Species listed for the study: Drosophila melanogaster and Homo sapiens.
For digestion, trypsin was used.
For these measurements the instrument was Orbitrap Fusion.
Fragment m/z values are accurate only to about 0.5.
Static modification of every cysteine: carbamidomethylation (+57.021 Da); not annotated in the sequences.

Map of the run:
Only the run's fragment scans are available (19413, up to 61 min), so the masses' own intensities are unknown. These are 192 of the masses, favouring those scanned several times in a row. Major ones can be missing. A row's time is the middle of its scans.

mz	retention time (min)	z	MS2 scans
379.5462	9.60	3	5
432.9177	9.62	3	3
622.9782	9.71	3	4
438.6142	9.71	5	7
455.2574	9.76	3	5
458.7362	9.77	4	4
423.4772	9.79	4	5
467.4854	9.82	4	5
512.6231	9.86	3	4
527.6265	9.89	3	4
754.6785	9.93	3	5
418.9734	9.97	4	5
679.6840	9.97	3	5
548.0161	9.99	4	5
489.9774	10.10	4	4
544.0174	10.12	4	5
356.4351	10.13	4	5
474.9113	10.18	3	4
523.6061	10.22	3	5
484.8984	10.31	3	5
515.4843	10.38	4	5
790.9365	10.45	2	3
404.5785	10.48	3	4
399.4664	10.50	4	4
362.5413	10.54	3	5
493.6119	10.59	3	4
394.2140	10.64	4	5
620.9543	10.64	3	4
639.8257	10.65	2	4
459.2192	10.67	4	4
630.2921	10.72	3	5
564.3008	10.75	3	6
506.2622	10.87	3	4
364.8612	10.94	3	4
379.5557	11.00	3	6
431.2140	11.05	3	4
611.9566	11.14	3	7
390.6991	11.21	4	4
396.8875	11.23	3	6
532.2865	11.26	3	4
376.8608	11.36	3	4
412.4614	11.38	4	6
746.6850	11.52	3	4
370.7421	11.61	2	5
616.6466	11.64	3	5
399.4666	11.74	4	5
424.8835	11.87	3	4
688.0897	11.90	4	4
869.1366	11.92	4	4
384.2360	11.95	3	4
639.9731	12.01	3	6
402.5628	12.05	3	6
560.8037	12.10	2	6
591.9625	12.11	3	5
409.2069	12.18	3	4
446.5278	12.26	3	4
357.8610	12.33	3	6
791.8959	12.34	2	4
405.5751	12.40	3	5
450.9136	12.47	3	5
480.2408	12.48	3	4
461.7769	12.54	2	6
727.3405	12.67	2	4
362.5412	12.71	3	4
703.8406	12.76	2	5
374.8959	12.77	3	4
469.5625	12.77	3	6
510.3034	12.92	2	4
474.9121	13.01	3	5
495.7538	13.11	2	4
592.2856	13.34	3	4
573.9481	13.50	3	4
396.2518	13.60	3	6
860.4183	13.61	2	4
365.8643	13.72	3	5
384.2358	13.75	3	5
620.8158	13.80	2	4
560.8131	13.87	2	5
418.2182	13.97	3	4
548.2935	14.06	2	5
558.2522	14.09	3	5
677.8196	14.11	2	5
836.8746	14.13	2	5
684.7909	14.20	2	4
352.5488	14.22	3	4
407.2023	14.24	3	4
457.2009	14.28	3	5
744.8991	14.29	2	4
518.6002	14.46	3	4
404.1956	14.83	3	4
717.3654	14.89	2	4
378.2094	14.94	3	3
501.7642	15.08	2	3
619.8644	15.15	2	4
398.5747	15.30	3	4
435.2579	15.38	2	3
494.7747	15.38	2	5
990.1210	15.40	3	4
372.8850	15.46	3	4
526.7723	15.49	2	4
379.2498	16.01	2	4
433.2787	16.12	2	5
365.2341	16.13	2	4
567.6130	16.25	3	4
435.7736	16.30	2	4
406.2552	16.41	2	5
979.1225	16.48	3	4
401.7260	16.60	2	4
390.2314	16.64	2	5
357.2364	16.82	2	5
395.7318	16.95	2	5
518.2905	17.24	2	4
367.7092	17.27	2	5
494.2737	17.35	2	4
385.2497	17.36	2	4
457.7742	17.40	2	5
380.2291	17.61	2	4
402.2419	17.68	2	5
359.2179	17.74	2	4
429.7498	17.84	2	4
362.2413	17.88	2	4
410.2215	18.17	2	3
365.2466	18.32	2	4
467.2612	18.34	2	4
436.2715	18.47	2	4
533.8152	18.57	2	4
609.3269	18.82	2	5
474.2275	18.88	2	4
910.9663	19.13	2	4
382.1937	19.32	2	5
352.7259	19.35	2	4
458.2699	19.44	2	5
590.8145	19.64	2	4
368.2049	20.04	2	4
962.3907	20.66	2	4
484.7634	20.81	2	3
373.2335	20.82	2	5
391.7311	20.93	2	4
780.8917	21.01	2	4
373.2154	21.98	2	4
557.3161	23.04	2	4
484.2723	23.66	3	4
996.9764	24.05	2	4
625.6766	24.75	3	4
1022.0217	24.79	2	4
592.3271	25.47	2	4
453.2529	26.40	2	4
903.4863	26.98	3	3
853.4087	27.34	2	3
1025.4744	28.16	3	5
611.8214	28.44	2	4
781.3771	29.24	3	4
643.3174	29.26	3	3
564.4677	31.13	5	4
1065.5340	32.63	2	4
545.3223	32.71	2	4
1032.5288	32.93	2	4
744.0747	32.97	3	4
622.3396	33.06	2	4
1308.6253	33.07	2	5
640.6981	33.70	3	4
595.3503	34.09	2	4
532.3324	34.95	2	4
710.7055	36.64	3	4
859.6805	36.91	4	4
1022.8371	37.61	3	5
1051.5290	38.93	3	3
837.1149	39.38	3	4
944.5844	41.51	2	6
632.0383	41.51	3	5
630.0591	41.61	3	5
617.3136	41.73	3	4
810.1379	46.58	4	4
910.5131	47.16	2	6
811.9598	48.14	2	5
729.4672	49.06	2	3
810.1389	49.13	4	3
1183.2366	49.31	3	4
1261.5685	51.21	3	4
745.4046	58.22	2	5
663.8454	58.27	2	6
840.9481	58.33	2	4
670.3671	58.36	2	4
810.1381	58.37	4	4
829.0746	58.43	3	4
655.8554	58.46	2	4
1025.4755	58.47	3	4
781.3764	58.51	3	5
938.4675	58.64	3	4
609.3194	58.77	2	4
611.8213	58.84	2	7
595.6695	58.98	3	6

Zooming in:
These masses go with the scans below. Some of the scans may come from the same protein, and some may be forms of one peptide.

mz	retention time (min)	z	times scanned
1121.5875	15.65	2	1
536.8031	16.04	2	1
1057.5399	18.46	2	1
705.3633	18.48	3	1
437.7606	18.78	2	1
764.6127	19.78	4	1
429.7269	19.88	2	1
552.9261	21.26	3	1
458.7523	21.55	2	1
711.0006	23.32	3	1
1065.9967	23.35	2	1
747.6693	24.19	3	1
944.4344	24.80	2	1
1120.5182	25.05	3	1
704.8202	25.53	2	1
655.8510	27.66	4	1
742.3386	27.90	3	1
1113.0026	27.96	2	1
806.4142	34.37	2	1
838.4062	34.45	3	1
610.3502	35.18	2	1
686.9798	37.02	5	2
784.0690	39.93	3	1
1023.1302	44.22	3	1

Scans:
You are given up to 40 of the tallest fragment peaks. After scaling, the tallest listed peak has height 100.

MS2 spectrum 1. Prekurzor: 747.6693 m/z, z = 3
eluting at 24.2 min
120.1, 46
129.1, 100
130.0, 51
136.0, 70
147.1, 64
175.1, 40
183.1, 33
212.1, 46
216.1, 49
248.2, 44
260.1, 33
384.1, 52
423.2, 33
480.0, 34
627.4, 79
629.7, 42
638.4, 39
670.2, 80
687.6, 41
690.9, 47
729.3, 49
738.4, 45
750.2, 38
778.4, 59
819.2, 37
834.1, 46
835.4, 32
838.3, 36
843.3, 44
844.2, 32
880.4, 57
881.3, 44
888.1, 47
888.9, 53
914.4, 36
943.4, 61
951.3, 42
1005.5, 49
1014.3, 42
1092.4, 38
Best hit: DSGHCLPIAEM(ox)GNYQEYLK (99%)
Annotated peaks:
y(1)-H2O: 129.1
imm(Y): 136.0
y(1): 147.1
a(2): 175.1
y(2) or b(3): 260.1
b(7)++: 384.1
y(3): 423.2
b(6): 670.2
y(6): 843.3
b(8): 880.4
b(9): 951.3
y(8): 1014.3

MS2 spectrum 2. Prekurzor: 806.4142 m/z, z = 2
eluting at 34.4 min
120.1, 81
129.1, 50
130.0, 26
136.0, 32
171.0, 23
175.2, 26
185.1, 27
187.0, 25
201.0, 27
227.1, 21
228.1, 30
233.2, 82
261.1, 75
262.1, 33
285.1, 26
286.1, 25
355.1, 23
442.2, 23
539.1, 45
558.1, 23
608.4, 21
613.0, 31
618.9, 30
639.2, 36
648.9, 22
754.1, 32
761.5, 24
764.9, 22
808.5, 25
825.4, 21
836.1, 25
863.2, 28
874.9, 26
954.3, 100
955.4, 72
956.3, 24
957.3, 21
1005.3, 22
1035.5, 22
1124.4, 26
Best hit: FLLNGISIDGMEFR (90%)
Annotated peaks:
y(1): 175.2
a(2): 233.2
b(2): 261.1
y(5): 639.2
y(6): 754.1
y(8): 954.3
y(8) 13C: 955.4
y(10): 1124.4

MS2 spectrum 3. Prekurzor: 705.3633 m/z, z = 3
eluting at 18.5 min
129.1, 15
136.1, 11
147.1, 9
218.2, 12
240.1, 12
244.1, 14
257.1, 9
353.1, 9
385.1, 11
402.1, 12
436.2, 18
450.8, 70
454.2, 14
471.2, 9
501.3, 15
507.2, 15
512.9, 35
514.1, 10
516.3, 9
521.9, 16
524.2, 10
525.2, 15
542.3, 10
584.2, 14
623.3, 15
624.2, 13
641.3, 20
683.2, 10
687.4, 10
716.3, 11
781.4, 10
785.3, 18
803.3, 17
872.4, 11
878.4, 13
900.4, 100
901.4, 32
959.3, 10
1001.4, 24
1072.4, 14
Best hit: QQLTAVGTNEATPSAEQAVAK (99%)
Annotated peaks:
y(1)-H2O or b(2)++: 129.1
y(1): 147.1
y(2): 218.2
b(2)-NH3: 240.1
b(2): 257.1
b(3)-NH3: 353.1
y(8)++: 402.1
y(9)++: 450.8
b(4)-NH3: 454.2
b(4): 471.2
y(10)++: 501.3
b(10)-H2O++: 512.9
y(5): 516.3
b(10)++: 521.9
b(5)-H2O: 524.2
b(5)-NH3: 525.2
b(5): 542.3
b(6)-H2O: 623.3
b(6): 641.3
y(7): 716.3
b(8)-H2O: 781.4
y(8)-H2O: 785.3
y(8): 803.3
y(9): 900.4
y(9) 13C: 901.4
y(10): 1001.4
y(11): 1072.4

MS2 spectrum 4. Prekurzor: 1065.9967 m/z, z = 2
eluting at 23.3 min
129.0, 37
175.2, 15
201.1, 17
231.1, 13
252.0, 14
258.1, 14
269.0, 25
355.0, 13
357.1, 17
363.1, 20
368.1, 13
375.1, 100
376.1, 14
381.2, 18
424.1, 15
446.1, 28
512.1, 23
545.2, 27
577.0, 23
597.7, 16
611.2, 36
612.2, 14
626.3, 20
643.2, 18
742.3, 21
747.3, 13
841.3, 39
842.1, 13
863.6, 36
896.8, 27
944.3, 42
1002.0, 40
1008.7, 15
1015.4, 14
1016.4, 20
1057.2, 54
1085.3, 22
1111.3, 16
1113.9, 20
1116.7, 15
Best hit: DKHMVMVDEADLSDVAPMK (99%)
Annotated peaks:
y(1)-H2O: 129.0
y(3)-H2O: 357.1
b(3)-H2O: 363.1
y(3): 375.1
y(3) 13C: 376.1
b(3): 381.2
y(4): 446.1
b(4): 512.1
y(5): 545.2
b(5): 611.2
b(5) 13C: 612.2
y(6)-NH3: 643.2
b(6): 742.3
y(7): 747.3
b(7): 841.3
y(17)++: 944.3
y(18)++: 1008.7
precursor-H2O++: 1057.2
b(9): 1085.3

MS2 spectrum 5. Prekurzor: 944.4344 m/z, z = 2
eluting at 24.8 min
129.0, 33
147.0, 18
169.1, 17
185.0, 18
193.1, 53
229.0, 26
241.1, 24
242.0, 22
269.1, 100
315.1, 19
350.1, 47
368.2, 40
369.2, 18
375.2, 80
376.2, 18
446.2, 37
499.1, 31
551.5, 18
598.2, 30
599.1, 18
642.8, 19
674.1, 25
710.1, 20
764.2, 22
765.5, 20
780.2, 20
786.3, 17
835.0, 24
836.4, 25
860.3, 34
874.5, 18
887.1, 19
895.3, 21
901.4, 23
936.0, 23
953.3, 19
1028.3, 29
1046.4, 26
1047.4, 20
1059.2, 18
Relative to scan 4, the neutral mass is about 243.12 Da lighter. The peaks in common include scan 4's y(3) and y(4). Moved by the same mass: scan 4's b(4) to 269.1 (b(2) here), b(5) to 368.2 (b(3) here), b(6) to 499.1 (b(4) here), b(7) to 598.2 (b(5) here).
Best hit: HMVMVDEADLSDVAPMK (99%)
Annotated peaks:
y(1)-H2O: 129.0
y(1): 147.0
a(2): 241.1
b(2): 269.1
b(3)-H2O: 350.1
b(3): 368.2
y(3): 375.2
y(3) 13C: 376.2
y(4): 446.2
b(4): 499.1
b(5): 598.2
y(8): 860.3
b(8)-H2O: 895.3
b(9): 1028.3
y(10): 1046.4
y(10) 13C: 1047.4

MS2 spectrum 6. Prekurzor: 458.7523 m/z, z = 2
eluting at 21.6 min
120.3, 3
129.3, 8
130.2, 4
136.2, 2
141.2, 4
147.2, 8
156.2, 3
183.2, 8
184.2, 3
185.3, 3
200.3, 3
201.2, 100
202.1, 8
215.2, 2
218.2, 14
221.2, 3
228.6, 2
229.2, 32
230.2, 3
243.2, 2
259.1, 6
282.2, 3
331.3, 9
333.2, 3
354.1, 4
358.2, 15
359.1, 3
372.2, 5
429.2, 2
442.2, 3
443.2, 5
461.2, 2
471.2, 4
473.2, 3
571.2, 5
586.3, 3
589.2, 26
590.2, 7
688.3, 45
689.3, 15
Best hit: DLVEEIAK (99%)
Annotated peaks:
y(1): 147.2
a(2): 201.2
y(2): 218.2
b(2): 229.2
y(3): 331.3
y(4)-H2O: 442.2
y(4)-NH3: 443.2
y(5)-H2O: 571.2
b(5): 586.3
y(5): 589.2
y(5) 13C: 590.2
y(6): 688.3
y(6) 13C: 689.3

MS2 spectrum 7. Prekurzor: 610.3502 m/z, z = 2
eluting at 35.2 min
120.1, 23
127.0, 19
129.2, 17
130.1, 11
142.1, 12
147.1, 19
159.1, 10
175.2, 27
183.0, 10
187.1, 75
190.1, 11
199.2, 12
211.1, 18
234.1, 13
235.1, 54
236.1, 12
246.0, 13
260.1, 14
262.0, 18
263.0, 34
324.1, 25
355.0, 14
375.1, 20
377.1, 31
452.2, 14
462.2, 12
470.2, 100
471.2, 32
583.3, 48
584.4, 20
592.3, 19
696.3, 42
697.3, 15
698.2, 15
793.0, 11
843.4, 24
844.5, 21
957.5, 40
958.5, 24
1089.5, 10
Best hit: MMNFILPLLK (99%)
Annotated peaks:
imm(F): 120.1
y(1): 147.1
a(2): 235.1
y(2): 260.1
b(2): 263.0
b(3): 377.1
y(4)-H2O: 452.2
y(4): 470.2
y(4) 13C: 471.2
y(5): 583.3
y(5) 13C: 584.4
y(6): 696.3
y(6) 13C: 697.3
y(7): 843.4
y(8): 957.5
y(8) 13C: 958.5

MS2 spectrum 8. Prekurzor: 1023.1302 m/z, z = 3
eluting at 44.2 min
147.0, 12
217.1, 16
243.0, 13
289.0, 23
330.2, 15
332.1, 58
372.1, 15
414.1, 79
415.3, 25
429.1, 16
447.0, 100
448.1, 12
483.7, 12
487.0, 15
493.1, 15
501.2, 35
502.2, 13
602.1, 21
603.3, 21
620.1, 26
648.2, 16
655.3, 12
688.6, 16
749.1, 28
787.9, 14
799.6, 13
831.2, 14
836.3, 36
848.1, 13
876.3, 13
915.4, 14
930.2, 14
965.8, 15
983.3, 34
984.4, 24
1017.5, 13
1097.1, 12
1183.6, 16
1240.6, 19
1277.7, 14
Best hit: (ac)-MDTDDVESNTSSAMSTLGSLFSFTSPAVK (90%)
Annotated peaks:
y(1): 147.0
b(2): 289.0
b(3)-H2O: 372.1
y(4): 414.1
y(4) 13C: 415.3
b(4)-H2O: 487.0
y(5): 501.2
y(5) 13C: 502.2
y(6) or b(5)-H2O: 602.1
b(5): 620.1
y(7): 749.1
y(8): 836.3
b(7): 848.1
y(9): 983.3
y(9) 13C: 984.4
y(11): 1183.6
y(12): 1240.6

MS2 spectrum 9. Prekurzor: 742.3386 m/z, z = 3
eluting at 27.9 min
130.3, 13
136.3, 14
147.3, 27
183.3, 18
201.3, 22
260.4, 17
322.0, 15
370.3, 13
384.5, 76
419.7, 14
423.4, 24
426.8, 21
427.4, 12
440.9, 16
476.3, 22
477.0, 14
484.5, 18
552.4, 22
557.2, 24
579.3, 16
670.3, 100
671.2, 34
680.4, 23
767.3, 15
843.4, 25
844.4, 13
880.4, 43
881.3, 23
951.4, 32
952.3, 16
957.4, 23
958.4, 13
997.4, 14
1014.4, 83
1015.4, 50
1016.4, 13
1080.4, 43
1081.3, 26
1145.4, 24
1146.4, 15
Relative to scan 1, this peptide measures about 15.99 Da lighter. Recurring here: that scan's b(6), b(7)++, b(8), b(9), y(1), y(3), y(6) and y(8).
Best hit: DSGHCLPIAEMGNYQEYLK (99%)
Annotated peaks:
imm(Y): 136.3
y(1): 147.3
b(7)++: 384.5
y(3): 423.4
b(8)++: 440.9
b(9)++: 476.3
y(4): 552.4
b(5): 557.2
b(6): 670.3
b(6) 13C: 671.2
y(5): 680.4
b(7): 767.3
y(6): 843.4
y(6) 13C: 844.4
b(8): 880.4
b(8) 13C: 881.3
b(9): 951.4
b(9) 13C: 952.3
y(7): 957.4
y(7) 13C: 958.4
y(8)-NH3: 997.4
y(8): 1014.4
y(8) 13C: 1015.4
b(10): 1080.4
b(10) 13C: 1081.3
y(9): 1145.4
y(9) 13C: 1146.4

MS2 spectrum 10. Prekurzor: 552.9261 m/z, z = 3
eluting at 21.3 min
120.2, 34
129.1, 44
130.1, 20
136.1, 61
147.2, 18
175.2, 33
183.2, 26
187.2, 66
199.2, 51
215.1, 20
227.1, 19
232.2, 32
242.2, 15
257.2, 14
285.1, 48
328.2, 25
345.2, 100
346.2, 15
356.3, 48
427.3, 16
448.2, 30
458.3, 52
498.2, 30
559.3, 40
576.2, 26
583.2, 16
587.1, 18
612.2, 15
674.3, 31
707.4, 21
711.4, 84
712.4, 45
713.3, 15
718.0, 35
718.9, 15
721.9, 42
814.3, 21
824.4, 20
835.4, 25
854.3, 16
Best hit: FHYQYDEDTILGR (99%)
Annotated peaks:
imm(F): 120.2
imm(Y): 136.1
y(1): 175.2
y(2)-NH3: 215.1
y(2): 232.2
a(2): 257.2
b(2): 285.1
y(3)-NH3: 328.2
y(3): 345.2
b(3): 448.2
y(4): 458.3
y(5): 559.3
b(4): 576.2
y(6): 674.3
b(6): 854.3

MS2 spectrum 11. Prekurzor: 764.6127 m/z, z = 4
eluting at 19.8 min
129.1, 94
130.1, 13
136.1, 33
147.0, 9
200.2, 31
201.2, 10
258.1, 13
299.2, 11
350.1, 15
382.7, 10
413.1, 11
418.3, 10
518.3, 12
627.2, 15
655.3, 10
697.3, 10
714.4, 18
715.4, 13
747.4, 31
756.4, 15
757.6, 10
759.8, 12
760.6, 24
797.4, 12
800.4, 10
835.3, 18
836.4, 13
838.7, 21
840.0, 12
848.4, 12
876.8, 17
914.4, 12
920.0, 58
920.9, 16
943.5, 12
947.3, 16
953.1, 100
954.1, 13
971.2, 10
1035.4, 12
Best hit: AKVEDDEYRTEEQTYYSIAHTIHEK (99%)
Annotated peaks:
y(1)-H2O: 129.1
imm(Y): 136.1
y(1): 147.0
b(2): 200.2
y(2)-H2O: 258.1
b(3): 299.2
y(6)++: 382.7
y(3): 413.1
y(7)++: 418.3
y(9)++: 518.3
y(5): 627.2
y(6)-NH3: 747.4
b(13)++: 797.4
y(19)+++: 800.4
y(7): 835.3
y(21)+++: 876.8
y(22)+++: 920.0
y(23)+++: 953.1
y(9): 1035.4

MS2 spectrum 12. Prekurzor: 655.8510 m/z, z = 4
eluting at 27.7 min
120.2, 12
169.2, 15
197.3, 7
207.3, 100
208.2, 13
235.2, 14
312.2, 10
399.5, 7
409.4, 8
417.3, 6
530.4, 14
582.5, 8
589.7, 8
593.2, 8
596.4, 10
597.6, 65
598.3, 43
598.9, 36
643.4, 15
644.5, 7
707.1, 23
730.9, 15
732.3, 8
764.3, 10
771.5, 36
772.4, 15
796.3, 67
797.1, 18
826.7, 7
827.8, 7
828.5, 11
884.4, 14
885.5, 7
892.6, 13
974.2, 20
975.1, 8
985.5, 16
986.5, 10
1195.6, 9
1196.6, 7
Best hit: SFPVDKYEIEGCPLTLQILNKR (99%)
Annotated peaks:
imm(F): 120.2
a(2): 207.3
b(2): 235.2
y(3): 417.3
y(4): 530.4
y(10)++: 598.3
y(5): 643.4
y(5) 13C: 644.5
y(12)++: 707.1
y(18)+++: 730.9
y(6): 771.5
y(6) 13C: 772.4
y(20)+++: 796.3
y(14)++: 827.8
y(7): 884.4
y(7) 13C: 885.5
y(15)++: 892.6
y(16)++: 974.2
y(8): 985.5
y(8) 13C: 986.5
y(10): 1195.6
y(10) 13C: 1196.6

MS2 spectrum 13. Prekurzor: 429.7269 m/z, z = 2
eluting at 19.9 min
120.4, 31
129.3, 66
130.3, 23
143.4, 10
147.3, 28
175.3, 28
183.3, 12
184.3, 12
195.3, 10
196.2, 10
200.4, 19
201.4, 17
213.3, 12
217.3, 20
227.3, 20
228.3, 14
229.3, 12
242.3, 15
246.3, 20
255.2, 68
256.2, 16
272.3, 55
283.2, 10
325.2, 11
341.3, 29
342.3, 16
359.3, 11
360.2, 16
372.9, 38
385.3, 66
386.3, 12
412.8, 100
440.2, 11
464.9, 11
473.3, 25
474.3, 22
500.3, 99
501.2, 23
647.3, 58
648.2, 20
Best hit: NPFDIPR (99%)
Annotated peaks:
imm(F): 120.4
y(1): 175.3
a(2): 184.3
y(2): 272.3
b(3)-H2O: 341.3
b(3): 359.3
y(6)++: 372.9
y(3): 385.3
y(3) 13C: 386.3
y(4): 500.3
y(4) 13C: 501.2
y(5): 647.3
y(5) 13C: 648.2

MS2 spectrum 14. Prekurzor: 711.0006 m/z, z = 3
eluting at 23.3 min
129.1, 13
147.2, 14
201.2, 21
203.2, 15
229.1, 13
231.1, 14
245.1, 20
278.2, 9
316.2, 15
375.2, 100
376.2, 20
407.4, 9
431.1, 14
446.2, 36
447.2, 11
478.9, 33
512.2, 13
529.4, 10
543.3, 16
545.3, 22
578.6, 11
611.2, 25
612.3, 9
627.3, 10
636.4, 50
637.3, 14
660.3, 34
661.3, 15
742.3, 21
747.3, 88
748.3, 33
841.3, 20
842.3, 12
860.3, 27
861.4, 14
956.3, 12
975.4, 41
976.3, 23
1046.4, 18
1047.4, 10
The same neutral mass as scan 4, in a different charge state and at about the same time. The peaks in common include that scan's b(4), b(5), b(6), b(7), y(3), y(4), y(5) and y(7).
Best hit: DKHMVMVDEADLSDVAPMK (99%)
Annotated peaks:
y(1)-H2O: 129.1
y(1): 147.2
y(2): 278.2
y(3): 375.2
y(3) 13C: 376.2
y(4): 446.2
y(4) 13C: 447.2
b(8)++: 478.9
b(4): 512.2
b(9)++: 543.3
y(5): 545.3
b(10)++: 578.6
b(5): 611.2
b(5) 13C: 612.3
b(11)-H2O++: 627.3
b(11)++: 636.4
y(6): 660.3
y(6) 13C: 661.3
b(6): 742.3
y(7): 747.3
y(7) 13C: 748.3
b(7): 841.3
b(7) 13C: 842.3
y(8): 860.3
y(8) 13C: 861.4
b(8): 956.3
y(9): 975.4
y(9) 13C: 976.3
y(10): 1046.4
y(10) 13C: 1047.4

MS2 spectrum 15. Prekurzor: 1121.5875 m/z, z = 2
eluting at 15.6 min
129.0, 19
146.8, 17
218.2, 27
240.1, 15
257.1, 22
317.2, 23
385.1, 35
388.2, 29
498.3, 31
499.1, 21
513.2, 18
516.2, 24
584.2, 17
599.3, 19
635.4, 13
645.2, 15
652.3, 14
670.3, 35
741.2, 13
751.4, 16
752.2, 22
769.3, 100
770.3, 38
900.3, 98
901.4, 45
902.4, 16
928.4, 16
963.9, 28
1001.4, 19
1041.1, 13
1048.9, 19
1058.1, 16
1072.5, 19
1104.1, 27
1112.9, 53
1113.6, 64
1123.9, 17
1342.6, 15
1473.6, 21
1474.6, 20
Against scan 3, the neutral mass is about 128.09 Da heavier. The peaks in common include scan 3's y(2), y(5), y(9), y(10) and y(11). Shifted by that mass: scan 3's b(2) to 385.1 (b(3) here), b(4) to 599.3 (b(5) here), b(5) to 670.3 (b(6) here), b(6) to 769.3 (b(7) here).
Best hit: KQQLTAVGTNEATPSAEQAVAK (99%)
Annotated peaks:
y(1)-H2O: 129.0
y(2): 218.2
b(2)-NH3: 240.1
b(2): 257.1
y(3): 317.2
b(3): 385.1
y(4): 388.2
b(4): 498.3
y(5): 516.2
b(5): 599.3
y(6): 645.2
b(6)-H2O: 652.3
b(6): 670.3
b(7)-H2O: 751.4
b(7)-NH3: 752.2
b(7): 769.3
b(7) 13C: 770.3
y(9): 900.3
y(9) 13C: 901.4
y(10): 1001.4
y(11): 1072.5
precursor-H2O++: 1112.9
precursor-NH3++: 1113.6
b(13): 1342.6
y(15): 1473.6
y(15) 13C: 1474.6

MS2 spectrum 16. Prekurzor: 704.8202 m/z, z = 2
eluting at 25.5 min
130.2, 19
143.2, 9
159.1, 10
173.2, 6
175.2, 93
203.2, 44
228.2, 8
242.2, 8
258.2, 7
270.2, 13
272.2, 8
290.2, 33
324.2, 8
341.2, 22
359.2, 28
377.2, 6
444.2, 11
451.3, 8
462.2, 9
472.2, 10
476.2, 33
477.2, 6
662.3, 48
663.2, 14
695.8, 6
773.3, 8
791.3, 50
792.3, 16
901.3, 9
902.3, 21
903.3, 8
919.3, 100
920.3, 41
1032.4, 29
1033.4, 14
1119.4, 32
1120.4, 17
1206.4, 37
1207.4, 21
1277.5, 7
Best hit: MASSIQEWWDR (99%)
Annotated peaks:
imm(W): 159.1
y(1): 175.2
b(2): 203.2
y(2) or b(3): 290.2
b(4)-H2O: 359.2
b(4): 377.2
y(6)-H2O++: 451.3
a(5): 462.2
b(5)-H2O: 472.2
y(3): 476.2
y(3) 13C: 477.2
y(4): 662.3
y(4) 13C: 663.2
precursor-H2O++: 695.8
y(5)-H2O: 773.3
y(5): 791.3
y(5) 13C: 792.3
y(6)-H2O: 901.3
y(6)-NH3: 902.3
y(6)-NH3 13C: 903.3
y(6): 919.3
y(6) 13C: 920.3
y(7): 1032.4
y(7) 13C: 1033.4
y(8) or b(9): 1119.4
y(9): 1206.4
y(9) 13C: 1207.4
y(10): 1277.5

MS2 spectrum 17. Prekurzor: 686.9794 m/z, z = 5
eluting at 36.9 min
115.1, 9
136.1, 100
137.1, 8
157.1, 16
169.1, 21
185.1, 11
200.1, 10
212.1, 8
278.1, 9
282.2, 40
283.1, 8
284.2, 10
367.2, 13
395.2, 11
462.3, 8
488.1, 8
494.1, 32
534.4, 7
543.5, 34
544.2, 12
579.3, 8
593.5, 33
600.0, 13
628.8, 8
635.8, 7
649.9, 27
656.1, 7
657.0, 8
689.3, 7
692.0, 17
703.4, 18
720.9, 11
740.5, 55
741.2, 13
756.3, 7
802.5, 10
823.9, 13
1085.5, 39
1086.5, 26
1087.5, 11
Best hit: AAPNFSQVHLYVLAYNYPALLPILHDLIHK (90%)
Annotated peaks:
a(2): 115.1
imm(Y): 136.1
a(3): 212.1
y(2): 284.2
y(9)++: 543.5
y(10)++: 600.0
y(12)++: 692.0
b(13)++: 720.9
y(13)++: 740.5
b(14)++: 756.3
y(9): 1085.5
y(9) 13C: 1086.5

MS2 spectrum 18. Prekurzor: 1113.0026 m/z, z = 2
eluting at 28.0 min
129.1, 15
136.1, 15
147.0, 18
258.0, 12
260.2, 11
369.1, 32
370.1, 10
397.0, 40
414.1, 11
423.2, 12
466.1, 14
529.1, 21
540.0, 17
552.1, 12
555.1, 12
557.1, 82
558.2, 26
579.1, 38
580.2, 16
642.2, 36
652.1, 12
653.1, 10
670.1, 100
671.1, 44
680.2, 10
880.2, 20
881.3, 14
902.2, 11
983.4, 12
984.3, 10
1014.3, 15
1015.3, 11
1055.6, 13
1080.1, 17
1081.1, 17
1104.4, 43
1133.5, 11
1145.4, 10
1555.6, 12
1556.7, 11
Same neutral mass as scan 9, in a different charge state and at about the same time. Recurring here: that scan's b(6), b(8), y(1), y(3), y(4), y(5), y(8) and y(9).
Best hit: DSGHCLPIAEMGNYQEYLK (99%)
Annotated peaks:
y(1)-H2O: 129.1
imm(Y): 136.1
y(1): 147.0
y(2): 260.2
a(4): 369.1
b(4): 397.0
y(3): 423.2
a(5): 529.1
b(5)-NH3: 540.0
y(4): 552.1
b(5): 557.1
b(5) 13C: 558.2
a(6): 642.2
b(6)-H2O: 652.1
b(6): 670.1
b(6) 13C: 671.1
y(5): 680.2
b(8): 880.2
b(8) 13C: 881.3
y(16)++ or b(17)++: 983.4
y(8): 1014.3
y(8) 13C: 1015.3
y(18)++: 1055.6
y(9): 1145.4
y(13): 1555.6
y(13) 13C: 1556.7

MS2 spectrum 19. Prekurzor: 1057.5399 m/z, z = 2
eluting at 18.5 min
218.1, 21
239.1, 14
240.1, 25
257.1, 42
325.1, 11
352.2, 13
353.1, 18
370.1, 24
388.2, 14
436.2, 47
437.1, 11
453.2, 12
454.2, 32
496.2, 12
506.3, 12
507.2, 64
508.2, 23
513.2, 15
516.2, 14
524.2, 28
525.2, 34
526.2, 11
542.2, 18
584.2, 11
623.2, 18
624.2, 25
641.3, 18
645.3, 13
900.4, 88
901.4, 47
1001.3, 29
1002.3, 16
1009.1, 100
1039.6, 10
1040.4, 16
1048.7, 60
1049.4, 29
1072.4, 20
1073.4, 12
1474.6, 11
Same neutral mass as scan 3, at another charge and at about the same time. Shared peaks include scan 3's b(2), b(5), b(6), y(2), y(5), y(9), y(10) and y(11).
Best hit: QQLTAVGTNEATPSAEQAVAK (99%)
Annotated peaks:
y(2): 218.1
b(2)-H2O: 239.1
b(2)-NH3: 240.1
b(2): 257.1
b(3)-H2O: 352.2
b(3)-NH3: 353.1
b(3): 370.1
y(4): 388.2
b(4)-H2O: 453.2
b(4)-NH3: 454.2
y(5): 516.2
b(5)-H2O: 524.2
b(5)-NH3: 525.2
b(5)-NH3 13C: 526.2
b(5): 542.2
b(6)-H2O: 623.2
b(6)-NH3: 624.2
b(6): 641.3
y(6): 645.3
y(9): 900.4
y(9) 13C: 901.4
y(10): 1001.3
y(10) 13C: 1002.3
precursor-H2O++: 1048.7
precursor-NH3++: 1049.4
y(11): 1072.4
y(11) 13C: 1073.4

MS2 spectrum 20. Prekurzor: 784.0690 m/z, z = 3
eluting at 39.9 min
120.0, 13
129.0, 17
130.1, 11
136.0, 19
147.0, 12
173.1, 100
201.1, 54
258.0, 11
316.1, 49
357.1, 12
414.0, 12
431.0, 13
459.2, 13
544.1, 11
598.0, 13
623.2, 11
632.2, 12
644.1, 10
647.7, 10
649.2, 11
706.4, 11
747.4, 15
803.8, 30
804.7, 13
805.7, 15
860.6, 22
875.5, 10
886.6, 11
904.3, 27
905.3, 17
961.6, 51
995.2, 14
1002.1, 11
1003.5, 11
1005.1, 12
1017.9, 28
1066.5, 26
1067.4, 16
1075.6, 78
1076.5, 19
Best hit: ELTDSPLFEYDNVRKPTPTK (90%)
Annotated peaks:
imm(F): 120.0
y(1)-H2O: 129.0
imm(Y): 136.0
y(1): 147.0
y(3)++: 173.1
a(3): 316.1
b(4): 459.2
a(8): 875.5
b(15)++: 904.3
b(17)++: 1003.5

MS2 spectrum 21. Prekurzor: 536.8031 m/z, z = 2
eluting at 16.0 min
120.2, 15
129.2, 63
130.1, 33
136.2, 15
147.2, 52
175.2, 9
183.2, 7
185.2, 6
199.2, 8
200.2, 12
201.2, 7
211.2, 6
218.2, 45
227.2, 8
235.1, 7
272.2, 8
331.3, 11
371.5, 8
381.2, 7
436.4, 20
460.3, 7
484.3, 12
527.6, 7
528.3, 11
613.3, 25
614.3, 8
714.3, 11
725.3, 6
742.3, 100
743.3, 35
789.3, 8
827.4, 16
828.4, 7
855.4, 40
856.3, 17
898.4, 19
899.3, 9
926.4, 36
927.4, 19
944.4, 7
Against scan 6, the neutral mass is about 156.10 Da heavier. Shared peaks include scan 6's y(1), y(2) and y(3). Shifted by that mass: that scan's b(5) to 742.3 (b(6) here).
Best hit: RDLVEEIAK (99%)
Annotated peaks:
a(1): 129.2
y(1): 147.2
y(2)-H2O: 200.2
y(2): 218.2
b(2): 272.2
y(3): 331.3
y(4): 460.3
b(4): 484.3
b(5): 613.3
b(5) 13C: 614.3
a(6): 714.3
b(6)-NH3: 725.3
b(6): 742.3
b(6) 13C: 743.3
a(7): 827.4
b(7): 855.4
b(7) 13C: 856.3
y(8)-H2O or a(8): 898.4
b(8): 926.4
b(8) 13C: 927.4

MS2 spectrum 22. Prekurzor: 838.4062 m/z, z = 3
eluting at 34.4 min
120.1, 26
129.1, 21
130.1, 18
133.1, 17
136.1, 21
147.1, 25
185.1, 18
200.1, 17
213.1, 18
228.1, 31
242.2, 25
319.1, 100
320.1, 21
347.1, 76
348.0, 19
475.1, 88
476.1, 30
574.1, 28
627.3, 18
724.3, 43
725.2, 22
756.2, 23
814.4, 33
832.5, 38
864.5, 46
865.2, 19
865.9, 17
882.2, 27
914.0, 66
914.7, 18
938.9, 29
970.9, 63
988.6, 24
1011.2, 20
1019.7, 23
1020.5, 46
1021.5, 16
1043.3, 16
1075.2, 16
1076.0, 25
Best hit: CWQVIVTN(deam)GM(ox)HGFELPFGYLK (95%)
Annotated peaks:
imm(F): 120.1
y(1)-H2O: 129.1
a(1): 133.1
imm(Y): 136.1
y(1): 147.1
y(2)-H2O: 242.2
a(2): 319.1
b(2): 347.1
b(3): 475.1
b(3) 13C: 476.1
b(4): 574.1
y(5): 627.3
y(6): 724.3
y(6) 13C: 725.2
y(13)++: 756.2
y(14)++: 814.4
precursor-H2O+++: 832.5
y(15)++: 864.5
y(16)++: 914.0
y(17)++: 970.9
y(18)-H2O++: 1011.2
y(18)++: 1020.5
y(19)-H2O++: 1075.2

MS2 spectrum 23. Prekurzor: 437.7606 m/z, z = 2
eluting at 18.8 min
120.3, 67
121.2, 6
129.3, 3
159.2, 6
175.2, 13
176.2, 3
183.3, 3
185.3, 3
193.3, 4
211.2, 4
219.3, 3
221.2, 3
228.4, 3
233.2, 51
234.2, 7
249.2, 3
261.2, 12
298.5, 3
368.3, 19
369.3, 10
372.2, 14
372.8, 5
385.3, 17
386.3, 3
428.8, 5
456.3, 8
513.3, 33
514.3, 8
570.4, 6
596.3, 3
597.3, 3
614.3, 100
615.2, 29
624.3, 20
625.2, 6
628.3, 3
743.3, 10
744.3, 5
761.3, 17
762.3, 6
Best hit: LFTGAPLR (99%)
Annotated peaks:
imm(F): 120.3
y(1): 175.2
a(2): 233.2
b(2): 261.2
y(3)-NH3: 368.3
y(7)-H2O++: 372.2
y(3): 385.3
y(3) 13C: 386.3
precursor-H2O++: 428.8
y(4): 456.3
y(5): 513.3
y(5) 13C: 514.3
y(6)-H2O: 596.3
y(6)-NH3: 597.3
y(6): 614.3
y(6) 13C: 615.2
y(7)-H2O: 743.3
y(7): 761.3
y(7) 13C: 762.3

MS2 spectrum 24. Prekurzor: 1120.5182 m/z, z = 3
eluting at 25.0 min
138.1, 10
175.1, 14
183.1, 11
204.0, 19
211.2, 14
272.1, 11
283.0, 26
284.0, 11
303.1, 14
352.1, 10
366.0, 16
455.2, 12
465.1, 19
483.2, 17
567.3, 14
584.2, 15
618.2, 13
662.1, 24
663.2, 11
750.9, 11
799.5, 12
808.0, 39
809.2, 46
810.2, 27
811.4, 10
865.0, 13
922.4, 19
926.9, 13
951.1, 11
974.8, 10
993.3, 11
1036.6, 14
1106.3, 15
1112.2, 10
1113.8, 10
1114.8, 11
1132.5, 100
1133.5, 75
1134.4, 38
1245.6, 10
Best hit: INSSCGSSPTHNNGGMGSPGQSLPLIFTEEQR (90%)
Annotated peaks:
y(1): 175.1
y(2): 303.1
y(5): 662.1
y(5) 13C: 663.2
y(14)++: 808.0
y(6): 809.2
y(6) 13C: 810.2
y(7): 922.4
y(9): 1132.5
y(9) 13C: 1133.5
y(10): 1245.6

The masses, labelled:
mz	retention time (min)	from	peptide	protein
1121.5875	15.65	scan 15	KQQLTAVGTNEATPSAEQAVAK	IntS6
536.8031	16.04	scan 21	RDLVEEIAK	IntS6
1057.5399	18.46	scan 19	QQLTAVGTNEATPSAEQAVAK	IntS6
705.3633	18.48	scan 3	QQLTAVGTNEATPSAEQAVAK	IntS6
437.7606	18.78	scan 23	LFTGAPLR	IntS6
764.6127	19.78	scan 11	AKVEDDEYRTEEQTYYSIAHTIHEK	brm
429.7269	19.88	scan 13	NPFDIPR	IntS6
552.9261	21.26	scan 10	FHYQYDEDTILGR	brm
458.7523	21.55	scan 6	DLVEEIAK	IntS6
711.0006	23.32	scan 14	DKHMVMVDEADLSDVAPMK	IntS6
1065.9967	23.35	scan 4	DKHMVMVDEADLSDVAPMK	IntS6
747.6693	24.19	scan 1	DSGHCLPIAEM(ox)GNYQEYLK	IntS6
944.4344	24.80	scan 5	HMVMVDEADLSDVAPMK	IntS6
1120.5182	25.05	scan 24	INSSCGSSPTHNNGGMGSPGQSLPLIFTEEQR	IntS6
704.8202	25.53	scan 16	MASSIQEWWDR	IntS6
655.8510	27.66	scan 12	SFPVDKYEIEGCPLTLQILNKR	IntS6
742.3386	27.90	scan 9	DSGHCLPIAEMGNYQEYLK	IntS6
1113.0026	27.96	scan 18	DSGHCLPIAEMGNYQEYLK	IntS6
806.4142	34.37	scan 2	FLLNGISIDGMEFR	Fanci
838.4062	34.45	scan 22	CWQVIVTN(deam)GM(ox)HGFELPFGYLK	IntS6
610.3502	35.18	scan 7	MMNFILPLLK	Fanci
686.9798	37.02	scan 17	AAPNFSQVHLYVLAYNYPALLPILHDLIHK	IntS6
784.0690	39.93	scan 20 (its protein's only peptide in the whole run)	ELTDSPLFEYDNVRKPTPTK	betaGlu (rests on one peptide)
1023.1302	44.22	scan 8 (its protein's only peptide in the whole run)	(ac)-MDTDDVESNTSSAMSTLGSLFSFTSPAVK	Mad (rests on one peptide)

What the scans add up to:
- Scans 1, 3, 4, 5, 6, 9, 12, 13, 14, 15, 16, 17, 18, 19, 21, 22, 23 and 24: 14 peptides of Integrator complex subunit 6 (IntS6, Q9W485). These scans cover residues 340-361, 366-416, 515-522, 566-581, 596-614, 640-658, 1159-1190 and 1251-1283 of its 1284 residues.
- Scans 2 and 7: 2 peptides of Fanconi anemia group I protein homolog (Fanci, A1Z7L1). These scans cover residues 138-151 and 480-489 of its 1481 residues.
- Scans 10 and 11: 2 peptides of ATP-dependent helicase brm (brm, P25439). These scans cover residues 736-760 and 1343-1355 of its 1638 residues.